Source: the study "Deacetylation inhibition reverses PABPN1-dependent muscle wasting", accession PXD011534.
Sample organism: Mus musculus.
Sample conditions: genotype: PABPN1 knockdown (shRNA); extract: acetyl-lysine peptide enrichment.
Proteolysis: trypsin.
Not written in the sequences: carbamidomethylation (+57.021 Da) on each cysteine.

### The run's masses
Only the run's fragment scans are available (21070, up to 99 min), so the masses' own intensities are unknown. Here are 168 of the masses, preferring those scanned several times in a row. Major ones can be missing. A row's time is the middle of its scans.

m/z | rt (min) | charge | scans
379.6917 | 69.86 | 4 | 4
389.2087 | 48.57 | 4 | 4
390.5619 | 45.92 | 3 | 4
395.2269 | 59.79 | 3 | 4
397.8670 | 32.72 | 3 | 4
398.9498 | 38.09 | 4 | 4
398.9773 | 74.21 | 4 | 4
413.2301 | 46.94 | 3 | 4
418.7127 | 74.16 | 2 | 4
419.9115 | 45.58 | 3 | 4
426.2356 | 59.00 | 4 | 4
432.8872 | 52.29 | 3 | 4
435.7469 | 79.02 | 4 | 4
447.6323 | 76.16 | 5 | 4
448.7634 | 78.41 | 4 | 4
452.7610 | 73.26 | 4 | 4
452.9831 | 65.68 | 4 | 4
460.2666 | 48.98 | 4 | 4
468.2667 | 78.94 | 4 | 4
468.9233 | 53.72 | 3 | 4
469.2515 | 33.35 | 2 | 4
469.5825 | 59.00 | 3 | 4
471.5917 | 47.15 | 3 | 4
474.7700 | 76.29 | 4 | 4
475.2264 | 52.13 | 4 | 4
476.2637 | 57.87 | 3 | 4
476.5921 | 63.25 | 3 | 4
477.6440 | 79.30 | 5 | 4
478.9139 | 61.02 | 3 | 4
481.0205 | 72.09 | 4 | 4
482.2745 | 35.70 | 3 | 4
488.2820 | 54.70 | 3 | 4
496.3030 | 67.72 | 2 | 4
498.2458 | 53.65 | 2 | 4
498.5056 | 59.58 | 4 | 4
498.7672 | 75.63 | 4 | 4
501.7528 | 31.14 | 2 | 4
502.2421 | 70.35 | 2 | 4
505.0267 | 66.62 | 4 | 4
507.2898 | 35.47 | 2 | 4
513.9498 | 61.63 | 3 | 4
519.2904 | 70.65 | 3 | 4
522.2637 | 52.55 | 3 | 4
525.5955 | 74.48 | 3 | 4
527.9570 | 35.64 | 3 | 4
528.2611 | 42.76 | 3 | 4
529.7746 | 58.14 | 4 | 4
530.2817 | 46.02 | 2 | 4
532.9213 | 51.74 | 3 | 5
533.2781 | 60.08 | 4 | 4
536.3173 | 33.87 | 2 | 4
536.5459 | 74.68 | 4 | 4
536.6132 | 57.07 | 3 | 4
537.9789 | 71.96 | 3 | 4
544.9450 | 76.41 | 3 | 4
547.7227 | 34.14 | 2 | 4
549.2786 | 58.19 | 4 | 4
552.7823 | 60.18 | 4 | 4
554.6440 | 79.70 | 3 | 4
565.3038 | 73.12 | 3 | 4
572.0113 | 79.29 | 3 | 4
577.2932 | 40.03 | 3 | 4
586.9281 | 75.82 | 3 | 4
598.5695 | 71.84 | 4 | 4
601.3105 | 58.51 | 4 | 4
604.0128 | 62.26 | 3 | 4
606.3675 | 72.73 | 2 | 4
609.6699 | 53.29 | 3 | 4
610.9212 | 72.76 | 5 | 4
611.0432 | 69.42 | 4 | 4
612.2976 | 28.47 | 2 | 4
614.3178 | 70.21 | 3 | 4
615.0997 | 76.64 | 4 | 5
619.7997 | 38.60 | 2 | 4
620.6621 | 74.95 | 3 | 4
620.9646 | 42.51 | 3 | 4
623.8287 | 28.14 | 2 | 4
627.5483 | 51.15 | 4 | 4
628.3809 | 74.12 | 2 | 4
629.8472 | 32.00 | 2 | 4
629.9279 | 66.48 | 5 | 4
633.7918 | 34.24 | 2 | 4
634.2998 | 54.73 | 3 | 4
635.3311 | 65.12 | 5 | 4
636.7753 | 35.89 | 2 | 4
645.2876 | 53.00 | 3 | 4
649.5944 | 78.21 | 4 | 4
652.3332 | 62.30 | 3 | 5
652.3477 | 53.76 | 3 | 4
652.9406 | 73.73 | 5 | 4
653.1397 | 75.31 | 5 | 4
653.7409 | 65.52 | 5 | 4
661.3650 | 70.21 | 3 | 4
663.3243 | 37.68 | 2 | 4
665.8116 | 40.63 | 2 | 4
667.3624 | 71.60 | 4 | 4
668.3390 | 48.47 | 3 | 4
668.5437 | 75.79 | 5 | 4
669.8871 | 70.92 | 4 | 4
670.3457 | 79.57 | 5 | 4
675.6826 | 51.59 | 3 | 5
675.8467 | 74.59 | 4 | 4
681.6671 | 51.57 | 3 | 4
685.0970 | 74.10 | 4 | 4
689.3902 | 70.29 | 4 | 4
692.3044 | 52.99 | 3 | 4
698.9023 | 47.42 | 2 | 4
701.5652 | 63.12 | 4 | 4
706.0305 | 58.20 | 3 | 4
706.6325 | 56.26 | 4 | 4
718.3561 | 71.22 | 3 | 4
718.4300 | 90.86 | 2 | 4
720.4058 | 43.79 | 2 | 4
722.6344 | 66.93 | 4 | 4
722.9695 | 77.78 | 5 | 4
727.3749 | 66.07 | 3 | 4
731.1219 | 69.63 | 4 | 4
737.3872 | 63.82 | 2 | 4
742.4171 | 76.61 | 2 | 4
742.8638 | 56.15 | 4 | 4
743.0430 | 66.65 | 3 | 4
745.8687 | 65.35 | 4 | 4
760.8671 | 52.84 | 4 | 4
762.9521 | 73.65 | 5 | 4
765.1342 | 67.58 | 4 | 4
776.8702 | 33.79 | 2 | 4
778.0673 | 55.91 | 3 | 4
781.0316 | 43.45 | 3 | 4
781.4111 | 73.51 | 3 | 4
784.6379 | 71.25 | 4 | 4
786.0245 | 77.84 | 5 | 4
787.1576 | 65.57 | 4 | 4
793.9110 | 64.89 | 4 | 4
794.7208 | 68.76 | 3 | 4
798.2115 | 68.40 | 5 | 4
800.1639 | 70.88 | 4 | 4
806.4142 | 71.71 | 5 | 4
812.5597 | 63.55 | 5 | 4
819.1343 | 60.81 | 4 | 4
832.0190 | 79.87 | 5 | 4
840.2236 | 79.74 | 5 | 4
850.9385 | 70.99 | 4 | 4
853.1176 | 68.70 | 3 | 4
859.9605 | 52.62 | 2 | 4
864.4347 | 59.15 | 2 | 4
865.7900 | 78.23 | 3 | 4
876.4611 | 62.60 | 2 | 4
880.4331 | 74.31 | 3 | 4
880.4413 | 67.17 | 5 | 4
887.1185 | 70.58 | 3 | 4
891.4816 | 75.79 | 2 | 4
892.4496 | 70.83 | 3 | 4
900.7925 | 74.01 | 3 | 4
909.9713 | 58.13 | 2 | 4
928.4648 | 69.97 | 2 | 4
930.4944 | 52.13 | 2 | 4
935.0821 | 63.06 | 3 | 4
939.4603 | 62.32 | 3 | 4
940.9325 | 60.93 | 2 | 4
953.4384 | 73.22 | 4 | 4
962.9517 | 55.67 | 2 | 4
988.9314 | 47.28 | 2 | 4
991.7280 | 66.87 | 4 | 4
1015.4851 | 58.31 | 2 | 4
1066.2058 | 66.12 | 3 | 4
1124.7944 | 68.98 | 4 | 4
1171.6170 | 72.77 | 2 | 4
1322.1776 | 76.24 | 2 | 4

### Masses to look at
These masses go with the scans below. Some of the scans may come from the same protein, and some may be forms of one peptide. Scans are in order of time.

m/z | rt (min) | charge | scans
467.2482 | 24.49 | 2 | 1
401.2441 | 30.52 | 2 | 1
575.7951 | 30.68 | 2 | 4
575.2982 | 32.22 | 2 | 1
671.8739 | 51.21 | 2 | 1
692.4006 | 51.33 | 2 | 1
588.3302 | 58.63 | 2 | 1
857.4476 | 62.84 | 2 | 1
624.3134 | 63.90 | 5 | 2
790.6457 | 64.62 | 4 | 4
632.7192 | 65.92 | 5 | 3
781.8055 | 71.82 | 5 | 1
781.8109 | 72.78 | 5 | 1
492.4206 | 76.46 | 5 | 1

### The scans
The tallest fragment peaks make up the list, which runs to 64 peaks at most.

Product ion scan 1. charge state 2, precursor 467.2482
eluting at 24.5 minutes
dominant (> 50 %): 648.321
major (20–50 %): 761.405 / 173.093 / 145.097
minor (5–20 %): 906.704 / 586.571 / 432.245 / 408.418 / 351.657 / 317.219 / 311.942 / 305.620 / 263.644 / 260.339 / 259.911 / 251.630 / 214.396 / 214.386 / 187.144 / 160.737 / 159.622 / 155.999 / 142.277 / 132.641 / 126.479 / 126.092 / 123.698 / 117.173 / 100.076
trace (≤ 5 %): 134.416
Annotation: 317.219 = y2 +KK(ac), 432.245 = y3 +D, 648.321 = y5 +SE, 761.405 = y6 +L, 173.093 = b2 +AT, 145.097 = a2, 126.092 = imm K(ac)-NH3
Match: ATLSEDKK(ac)
P(correct): 50%
Alternative assignments: ATLSEDK(ac)K (45%)

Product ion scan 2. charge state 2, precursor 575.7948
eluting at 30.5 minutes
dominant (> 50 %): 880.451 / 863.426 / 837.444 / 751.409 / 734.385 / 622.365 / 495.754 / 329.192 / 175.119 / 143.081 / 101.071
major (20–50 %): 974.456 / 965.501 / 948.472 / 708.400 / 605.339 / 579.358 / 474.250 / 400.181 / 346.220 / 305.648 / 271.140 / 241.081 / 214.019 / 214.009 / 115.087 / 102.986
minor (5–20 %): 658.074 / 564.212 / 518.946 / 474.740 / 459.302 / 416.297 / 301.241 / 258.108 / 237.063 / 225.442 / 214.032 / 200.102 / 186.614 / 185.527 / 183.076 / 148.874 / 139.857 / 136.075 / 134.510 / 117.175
Annotation: 175.119 = y1 +R, 346.220 = y2 +K(carb), 459.302 = y3 +I, 622.365 = y4 +Y, 751.409 = y5 +E, 880.451 = y6 +E, 143.081 = b2 +AA, 271.140 = b3 +Q, 400.181 = b4 +E, 329.192 = y2-NH3, 605.339 = y4-NH3, 734.385 = y5-NH3, 863.426 = y6-NH3, 495.754 = y7-H2O^2, 115.087 = a2, 200.102 = AQ internal, 258.108 = QE internal, 101.071 = imm Q, 136.075 = imm Y
Match: AAQEEYIK(carb)R
P(correct): 90%

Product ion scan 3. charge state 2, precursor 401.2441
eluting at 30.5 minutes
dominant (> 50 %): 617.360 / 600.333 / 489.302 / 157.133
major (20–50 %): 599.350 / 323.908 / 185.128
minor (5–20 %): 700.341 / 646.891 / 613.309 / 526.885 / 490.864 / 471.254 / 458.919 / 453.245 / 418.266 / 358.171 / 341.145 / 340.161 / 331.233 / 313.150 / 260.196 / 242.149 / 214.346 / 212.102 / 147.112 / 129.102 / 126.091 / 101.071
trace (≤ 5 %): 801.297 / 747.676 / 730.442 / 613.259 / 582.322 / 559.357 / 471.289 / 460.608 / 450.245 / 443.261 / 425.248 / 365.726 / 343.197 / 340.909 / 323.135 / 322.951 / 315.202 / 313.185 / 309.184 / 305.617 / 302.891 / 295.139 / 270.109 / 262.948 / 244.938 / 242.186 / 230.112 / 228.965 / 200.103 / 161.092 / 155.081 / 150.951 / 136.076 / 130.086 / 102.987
Annotation: 147.112 = y1 +K, 260.196 = y2 +L, 331.233 = y3 +A, 418.266 = y4 +S, 489.302 = y5 +A, 617.360 = y6 +Q, 309.184 = y6^2, 730.442 = y7 +L, 365.726 = y7^2, 185.128 = b2 +AL, 313.185 = b3 +Q, 471.254 = b5 +AS, 129.102 = y1-H2O, 130.086 = y1-NH3, 242.186 = y2-H2O, 471.289 = y5-H2O, 599.350 = y6-H2O, 600.333 = y6-NH3, 453.245 = b5-H2O, 157.133 = a2, 443.261 = a5, 200.103 = QA internal, 212.102 = ASA-H2O internal, 230.112 = ASA internal, 242.149 = LQ internal, 343.197 = ASAL internal, 358.171 = QASA internal, 101.071 = imm Q
Match: ALQASALK
P(correct): 99%

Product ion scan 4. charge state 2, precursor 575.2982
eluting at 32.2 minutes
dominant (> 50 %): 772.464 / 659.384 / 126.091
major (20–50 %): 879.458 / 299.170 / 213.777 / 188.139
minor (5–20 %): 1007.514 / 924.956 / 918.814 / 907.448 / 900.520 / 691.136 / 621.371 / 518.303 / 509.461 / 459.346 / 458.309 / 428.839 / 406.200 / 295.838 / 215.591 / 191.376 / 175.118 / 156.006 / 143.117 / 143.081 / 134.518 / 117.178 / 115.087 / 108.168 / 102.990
Against scan 2, the neutral mass is about 0.99 Da lighter. The peaks in common include that scan's b2 and y1. Shifted by that mass: scan 2's y3 to 458.309, y4 to 621.371, y6 to 879.458.
Annotation: 175.118 = y1 +R, 458.309 = y3 +IK(ac), 621.371 = y4 +Y, 879.458 = y6 +EE, 1007.514 = y7 +Q, 143.081 = b2 +AA, 115.087 = a2, 126.091 = imm K(ac)-NH3, 143.117 = imm K(ac)
Match: AAQEEYIK(ac)R
P(correct): 99%

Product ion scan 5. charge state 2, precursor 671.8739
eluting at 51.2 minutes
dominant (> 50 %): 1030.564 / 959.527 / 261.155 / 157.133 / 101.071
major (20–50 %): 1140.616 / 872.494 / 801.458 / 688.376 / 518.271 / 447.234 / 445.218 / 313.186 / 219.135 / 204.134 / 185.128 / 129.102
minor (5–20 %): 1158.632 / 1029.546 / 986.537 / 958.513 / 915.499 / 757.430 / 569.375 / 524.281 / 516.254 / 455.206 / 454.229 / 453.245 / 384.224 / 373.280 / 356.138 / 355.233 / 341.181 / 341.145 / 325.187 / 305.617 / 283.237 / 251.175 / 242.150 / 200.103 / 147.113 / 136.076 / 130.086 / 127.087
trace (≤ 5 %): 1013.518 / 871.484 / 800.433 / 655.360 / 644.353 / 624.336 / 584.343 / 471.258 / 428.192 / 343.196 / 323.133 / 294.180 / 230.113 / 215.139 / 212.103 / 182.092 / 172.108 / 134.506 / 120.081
Against scan 3, the neutral mass is about 541.26 Da heavier. Shared peaks include scan 3's b2, b3, b5 and y1. Shifted by that mass: scan 3's y2 to 801.458 (y7 here), y3 to 872.494 (y8 here), y4 to 959.527 (y9 here), y5 to 1030.564 (y10 here), y6 to 1158.632 (y11 here).
Annotation: 147.113 = y1 +K, 204.134 = y2 +G, 261.155 = y3 +G, 447.234 = y4 +W, 518.271 = y5 +A, 688.376 = y6 +K(ac), 801.458 = y7 +L, 872.494 = y8 +A, 959.527 = y9 +S, 1030.564 = y10 +A, 1158.632 = y11 +Q, 185.128 = b2 +AL, 313.186 = b3 +Q, 384.224 = b4 +A, 471.258 = b5 +S, 129.102 = y1-H2O, 130.086 = y1-NH3, 1140.616 = y11-H2O, 453.245 = b5-H2O, 454.229 = b5-NH3, 524.281 = b6-H2O, 157.133 = a2, 172.108 = QA-CO internal, 200.103 = QA internal, 212.103 = ASA-H2O internal, 230.113 = ASA internal, 242.150 = LQ internal, 343.196 = ASAL internal, 355.233 = ALK(ac) internal, 101.071 = imm Q
Match: ALQASALK(ac)AWGGK
P(correct): 99%

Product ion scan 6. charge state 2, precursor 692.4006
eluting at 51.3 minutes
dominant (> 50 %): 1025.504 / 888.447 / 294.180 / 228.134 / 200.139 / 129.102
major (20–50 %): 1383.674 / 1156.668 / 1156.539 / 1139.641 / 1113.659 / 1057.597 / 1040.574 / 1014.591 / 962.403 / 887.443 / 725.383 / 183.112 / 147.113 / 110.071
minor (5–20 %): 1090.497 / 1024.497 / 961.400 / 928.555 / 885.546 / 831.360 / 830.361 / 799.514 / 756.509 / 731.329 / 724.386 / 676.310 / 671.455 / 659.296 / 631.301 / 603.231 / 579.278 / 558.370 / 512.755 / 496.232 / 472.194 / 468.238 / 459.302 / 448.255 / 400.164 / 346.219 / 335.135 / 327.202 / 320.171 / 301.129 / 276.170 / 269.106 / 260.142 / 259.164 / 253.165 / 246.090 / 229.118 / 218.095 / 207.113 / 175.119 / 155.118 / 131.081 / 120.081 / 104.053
Annotation: 175.119 = y1 +R, 346.219 = y2 +K(carb), 459.302 = y3 +L, 558.370 = y4 +V, 671.455 = y5 +L, 799.514 = y6 +Q, 928.555 = y7 +E, 1057.597 = y8 +E, 1156.668 = y9 +V, 228.134 = b2 +NI, 327.202 = b3 +V, 1040.574 = y8-NH3, 1139.641 = y9-NH3, 200.139 = a2
Match: NIVEEQLVLK(carb)R
P(correct): 90%

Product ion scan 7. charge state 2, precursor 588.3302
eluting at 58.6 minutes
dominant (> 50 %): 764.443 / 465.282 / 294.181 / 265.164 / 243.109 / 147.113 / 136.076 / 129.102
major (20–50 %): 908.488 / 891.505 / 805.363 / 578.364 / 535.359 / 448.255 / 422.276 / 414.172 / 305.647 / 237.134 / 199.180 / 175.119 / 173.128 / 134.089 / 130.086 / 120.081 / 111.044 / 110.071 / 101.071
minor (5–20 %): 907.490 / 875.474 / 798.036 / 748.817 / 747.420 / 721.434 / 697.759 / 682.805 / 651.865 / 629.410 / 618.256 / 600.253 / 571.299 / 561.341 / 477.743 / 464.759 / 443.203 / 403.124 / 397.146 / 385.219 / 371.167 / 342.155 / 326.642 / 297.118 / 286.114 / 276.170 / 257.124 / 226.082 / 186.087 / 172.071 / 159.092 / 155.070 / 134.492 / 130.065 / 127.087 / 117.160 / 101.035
Annotation: -
Match: not identified

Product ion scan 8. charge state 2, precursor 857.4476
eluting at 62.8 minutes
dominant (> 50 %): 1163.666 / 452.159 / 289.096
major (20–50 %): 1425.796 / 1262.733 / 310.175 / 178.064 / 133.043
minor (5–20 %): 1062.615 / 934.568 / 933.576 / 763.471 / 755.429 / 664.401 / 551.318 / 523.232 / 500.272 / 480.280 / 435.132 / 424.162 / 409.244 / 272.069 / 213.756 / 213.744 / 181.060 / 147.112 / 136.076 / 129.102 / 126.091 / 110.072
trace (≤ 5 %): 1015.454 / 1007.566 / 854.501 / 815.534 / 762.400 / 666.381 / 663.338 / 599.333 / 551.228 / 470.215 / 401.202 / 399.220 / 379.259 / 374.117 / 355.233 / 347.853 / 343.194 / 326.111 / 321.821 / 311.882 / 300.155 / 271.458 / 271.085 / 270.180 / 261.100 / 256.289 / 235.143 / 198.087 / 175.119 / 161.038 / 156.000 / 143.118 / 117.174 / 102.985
Annotation: 147.112 = y1 +K, 310.175 = y2 +Y, 409.244 = y3 +V, 480.280 = y4 +A, 551.318 = y5 +A, 664.401 = y6 +L, 763.471 = y7 +V, 933.576 = y8 +K(ac), 1062.615 = y9 +E, 1163.666 = y10 +T, 1262.733 = y11 +V, 1425.796 = y12 +Y, 289.096 = b2 +CQ, 452.159 = b3 +Y, 551.228 = b4 +V, 129.102 = y1-H2O, 271.085 = b2-H2O, 272.069 = b2-NH3, 435.132 = b3-NH3, 133.043 = a1, 261.100 = a2, 424.162 = a3, 523.232 = a4, 270.180 = K(ac)V internal, 300.155 = EK(ac) internal, 355.233 = VLAA internal, 399.220 = EK(ac)V internal, 401.202 = TEK(ac) internal, 500.272 = VTEK(ac) internal, 126.091 = imm K(ac)-NH3, 136.076 = imm Y, 143.118 = imm K(ac)
Match: CQYVTEK(ac)VLAAVYK
P(correct): 99%

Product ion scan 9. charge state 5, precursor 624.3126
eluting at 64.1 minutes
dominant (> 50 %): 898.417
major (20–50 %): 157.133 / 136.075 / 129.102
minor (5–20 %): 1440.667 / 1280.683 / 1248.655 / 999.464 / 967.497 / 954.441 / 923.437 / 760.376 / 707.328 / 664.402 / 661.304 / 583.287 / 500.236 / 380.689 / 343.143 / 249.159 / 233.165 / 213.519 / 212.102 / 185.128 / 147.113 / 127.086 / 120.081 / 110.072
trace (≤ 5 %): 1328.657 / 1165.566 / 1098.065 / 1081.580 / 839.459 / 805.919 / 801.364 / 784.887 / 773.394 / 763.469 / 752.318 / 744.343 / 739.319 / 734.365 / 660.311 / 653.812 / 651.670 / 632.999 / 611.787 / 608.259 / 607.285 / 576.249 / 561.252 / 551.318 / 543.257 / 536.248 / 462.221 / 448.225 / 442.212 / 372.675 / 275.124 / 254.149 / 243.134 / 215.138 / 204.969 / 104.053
Annotation: 147.113 = y1 +K, 536.248 = y4 +CTQ, 607.285 = y5 +A, 744.343 = y6 +H, 372.675 = y6^2, 801.364 = y7 +G, 898.417 = y8 +P, 999.464 = y9 +T, 500.236 = y9^2, 1440.667 = y13, 784.887 = y14^2 +K, 651.670 = y18^3, 1098.065 = y20^2 +LE, 185.128 = b2 +AL, 661.304 = b6, 760.376 = b7 +V, 380.689 = b7^2, 923.437 = b8 +Y, 462.221 = b8^2, 1165.566 = b10 +LE, 583.287 = b10^2, 129.102 = y1-H2O, 254.149 = b3-H2O, 157.133 = a2, 212.102 = PN internal, 215.138 = TL internal, 243.134 = LE internal, 275.124 = HH internal, 343.143 = PNM internal, 442.212 = PNMV internal, 543.257 = PNMVT internal, 104.053 = imm M, 110.072 = imm H, 136.075 = imm Y
Match: ALSDHHVYLEGTLLKPNMVTPGHACTQK
P(correct): 90%

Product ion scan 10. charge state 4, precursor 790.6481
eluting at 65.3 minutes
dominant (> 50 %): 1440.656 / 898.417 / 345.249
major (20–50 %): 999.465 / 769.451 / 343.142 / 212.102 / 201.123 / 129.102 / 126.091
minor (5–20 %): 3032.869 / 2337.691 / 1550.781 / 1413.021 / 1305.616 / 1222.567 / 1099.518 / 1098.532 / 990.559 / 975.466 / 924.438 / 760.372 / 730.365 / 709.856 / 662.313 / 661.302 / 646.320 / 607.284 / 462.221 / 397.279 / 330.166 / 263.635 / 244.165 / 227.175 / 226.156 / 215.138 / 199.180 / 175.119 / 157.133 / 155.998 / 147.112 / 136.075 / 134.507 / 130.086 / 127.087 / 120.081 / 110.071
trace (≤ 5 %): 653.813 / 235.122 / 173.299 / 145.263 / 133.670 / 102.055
Relative to scan 9, the neutral mass is about 42.04 Da heavier. Shared peaks include that scan's b6, b7, b8^2, y1, y5, y8, y9 and y13.
Annotation: 147.112 = y1 +K, 607.284 = y5, 898.417 = y8 +PGH, 999.465 = y9 +T, 1098.532 = y10 +V, 1440.656 = y13 +PNM, 661.302 = b6, 760.372 = b7 +V, 462.221 = b8^2 +Y, 662.313 = b12^2, 129.102 = y1-H2O, 130.086 = y1-NH3, 1305.616 = b12-H2O, 709.856 = b13-H2O^2, 157.133 = a2, 244.165 = a3, 199.180 = LL-CO internal, 201.123 = LS internal, 212.102 = PN internal, 215.138 = TL internal, 227.175 = LL internal, 343.142 = PNM internal, 397.279 = LLK(ac) internal, 102.055 = imm E, 110.071 = imm H, 126.091 = imm K(ac)-NH3, 136.075 = imm Y
Match: ALSDHHVYLEGTLLK(ac)PNMVTPGHACTQK
P(correct): 90%

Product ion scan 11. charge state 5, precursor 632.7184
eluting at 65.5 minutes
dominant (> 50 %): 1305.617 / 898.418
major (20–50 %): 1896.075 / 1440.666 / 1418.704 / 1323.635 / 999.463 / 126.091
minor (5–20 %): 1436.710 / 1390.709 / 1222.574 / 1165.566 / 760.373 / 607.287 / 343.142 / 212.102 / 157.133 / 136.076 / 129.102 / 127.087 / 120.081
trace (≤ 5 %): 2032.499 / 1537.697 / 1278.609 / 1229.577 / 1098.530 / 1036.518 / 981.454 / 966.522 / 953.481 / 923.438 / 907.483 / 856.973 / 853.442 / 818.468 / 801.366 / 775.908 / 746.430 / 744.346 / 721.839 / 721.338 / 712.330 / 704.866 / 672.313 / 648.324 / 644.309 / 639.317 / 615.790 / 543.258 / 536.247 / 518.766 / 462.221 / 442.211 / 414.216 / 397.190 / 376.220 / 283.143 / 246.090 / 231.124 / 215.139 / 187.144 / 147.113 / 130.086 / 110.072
The same neutral mass as scan 10, in a different charge state and at about the same time. Recurring here: scan 10's b7, b8^2, y1, y5, y8, y9, y10 and y13.
Annotation: 147.113 = y1 +K, 376.220 = y3 +TQ, 536.247 = y4 +C, 607.287 = y5 +A, 744.346 = y6 +H, 801.366 = y7 +G, 898.418 = y8 +P, 999.463 = y9 +T, 1098.530 = y10 +V, 1229.577 = y11 +M, 672.313 = y12^2 +N, 1440.666 = y13 +P, 760.373 = b7, 923.438 = b8 +Y, 462.221 = b8^2, 1036.518 = b9 +L, 518.766 = b9^2, 1165.566 = b10 +E, 1222.574 = b11 +G, 1323.635 = b12 +T, 1436.710 = b13 +L, 129.102 = y1-H2O, 130.086 = y1-NH3, 981.454 = y9-H2O, 712.330 = y13-NH3^2, 1305.617 = b12-H2O, 1418.704 = b13-H2O, 157.133 = a2, 187.144 = TL-CO internal, 212.102 = PN internal, 215.139 = TL internal, 246.090 = NM internal, 343.142 = PNM internal, 442.211 = PNMV internal, 543.258 = PNMVT internal, 110.072 = imm H, 126.091 = imm K(ac)-NH3, 136.076 = imm Y
Match: ALSDHHVYLEGTLLK(ac)PNMVTPGHACTQK
P(correct): 99%

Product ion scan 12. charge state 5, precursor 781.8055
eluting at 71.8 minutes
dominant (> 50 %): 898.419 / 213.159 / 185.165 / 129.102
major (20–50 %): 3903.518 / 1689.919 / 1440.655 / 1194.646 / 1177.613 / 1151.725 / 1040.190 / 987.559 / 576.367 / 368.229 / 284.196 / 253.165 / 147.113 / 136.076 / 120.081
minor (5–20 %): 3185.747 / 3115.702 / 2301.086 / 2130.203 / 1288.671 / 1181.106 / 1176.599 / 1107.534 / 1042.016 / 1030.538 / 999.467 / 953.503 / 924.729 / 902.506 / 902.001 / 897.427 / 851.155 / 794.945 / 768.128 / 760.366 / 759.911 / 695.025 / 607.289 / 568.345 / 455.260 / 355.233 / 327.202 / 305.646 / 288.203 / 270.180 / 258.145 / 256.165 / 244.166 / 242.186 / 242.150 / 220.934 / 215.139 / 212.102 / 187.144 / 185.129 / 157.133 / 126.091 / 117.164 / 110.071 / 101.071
Annotation: 147.113 = y1 +K, 607.289 = y5, 898.419 = y8 +PGH, 999.467 = y9 +T, 213.159 = b2 +VL, 284.196 = b3 +A, 355.233 = b4 +A, 129.102 = y1-H2O, 258.145 = y2-NH3, 185.165 = a2, 242.150 = AAV internal, 256.165 = LAA internal, 101.071 = imm Q, 110.071 = imm H, 126.091 = imm K(ac)-NH3, 136.076 = imm Y
Match: VLAAVYK(ac)ALSDHHVYLEGTLLKPNMVTPGHACTQK at M+1
P(correct): 35%
Alternative assignments: VLAAVYKALSDHHVYLEGTLLK(ac)PNMVTPGHACTQK at M+1 (15%); VLAAVYK(ac)ALSDHHVYLEGTLLKPN(deam)MVTPGHACTQK (10%); anything else (40%)

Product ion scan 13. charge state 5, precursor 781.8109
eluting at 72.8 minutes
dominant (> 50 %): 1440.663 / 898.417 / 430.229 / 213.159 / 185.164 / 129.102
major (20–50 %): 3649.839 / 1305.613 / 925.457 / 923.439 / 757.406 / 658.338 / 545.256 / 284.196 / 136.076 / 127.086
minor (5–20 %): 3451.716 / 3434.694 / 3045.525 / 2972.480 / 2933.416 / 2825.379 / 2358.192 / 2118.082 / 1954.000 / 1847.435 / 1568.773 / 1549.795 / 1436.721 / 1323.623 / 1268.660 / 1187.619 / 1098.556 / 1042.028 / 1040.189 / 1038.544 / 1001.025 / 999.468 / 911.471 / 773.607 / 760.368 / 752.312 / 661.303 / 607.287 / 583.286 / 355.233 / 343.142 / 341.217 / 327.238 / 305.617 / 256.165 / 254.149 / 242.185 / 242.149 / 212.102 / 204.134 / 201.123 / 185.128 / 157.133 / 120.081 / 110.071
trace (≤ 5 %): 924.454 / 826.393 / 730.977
Annotation: 607.287 = y5, 898.417 = y8 +PGH, 999.468 = y9 +T, 1440.663 = y13, 1568.773 = y14 +K, 2358.192 = y21, 2933.416 = y26, 213.159 = b2 +VL, 284.196 = b3 +A, 355.233 = b4 +A, 129.102 = y1-H2O, 185.164 = a2, 327.238 = a4, 242.149 = AAV internal, 256.165 = LAA internal, 343.142 = PNM internal, 110.071 = imm H, 136.076 = imm Y
Match: VLAAVYK(ac)ALSDHHVYLEGTLLKPNMVTPGHACTQK at M+1
P(correct): 85%
Alternative assignments: anything else (15%)

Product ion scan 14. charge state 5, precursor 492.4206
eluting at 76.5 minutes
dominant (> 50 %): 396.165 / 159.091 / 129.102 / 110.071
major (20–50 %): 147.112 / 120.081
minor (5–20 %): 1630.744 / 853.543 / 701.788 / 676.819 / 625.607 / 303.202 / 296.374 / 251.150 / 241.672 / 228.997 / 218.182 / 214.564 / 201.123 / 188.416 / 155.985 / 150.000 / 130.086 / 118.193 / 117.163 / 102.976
Annotation: -
Match: unknown

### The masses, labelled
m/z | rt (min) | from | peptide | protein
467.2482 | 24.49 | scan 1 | ATLSEDKK(ac) (site uncertain) | Acad9
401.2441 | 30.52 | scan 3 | ALQASALK | Aldoa
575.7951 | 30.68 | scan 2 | AAQEEYIK(carb)R | Aldoa
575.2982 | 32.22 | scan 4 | AAQEEYIK(ac)R | Aldoa
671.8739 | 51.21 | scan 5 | ALQASALK(ac)AWGGK | Aldoa
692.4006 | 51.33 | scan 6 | NIVEEQLVLK(carb)R | Acad9
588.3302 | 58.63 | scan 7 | unassigned | -
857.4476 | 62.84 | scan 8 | CQYVTEK(ac)VLAAVYK | Aldoa (or a close relative)
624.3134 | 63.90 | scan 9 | ALSDHHVYLEGTLLKPNMVTPGHACTQK | Aldoa
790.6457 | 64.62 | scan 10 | ALSDHHVYLEGTLLK(ac)PNMVTPGHACTQK | Aldoa
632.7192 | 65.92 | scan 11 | ALSDHHVYLEGTLLK(ac)PNMVTPGHACTQK | Aldoa
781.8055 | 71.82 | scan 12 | VLAAVYK(ac)ALSDHHVYLEGTLLKPNMVTPGHACTQK at M+1 (only a guess) | Aldoa, if the peptide is right
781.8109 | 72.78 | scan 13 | VLAAVYK(ac)ALSDHHVYLEGTLLKPNMVTPGHACTQK at M+1 | Aldoa
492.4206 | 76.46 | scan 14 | unassigned | -

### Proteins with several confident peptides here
- Scans 1 and 6: 2 peptides of Complex I assembly factor ACAD9, mitochondrial (Acad9, Q8JZN5). These scans cover residues 200-207 and 526-536 of its 625 residues.
- Scans 2, 3, 4, 5, 8, 9, 10, 11 and 13: 6 peptides of Fructose-bisphosphate aldolase A (Aldoa, P05064). These scans cover residues 202-243, 305-317 and 323-331 of its 364 residues. 1 of the peptides could also come from a close relative. Scan 12 may belong here too.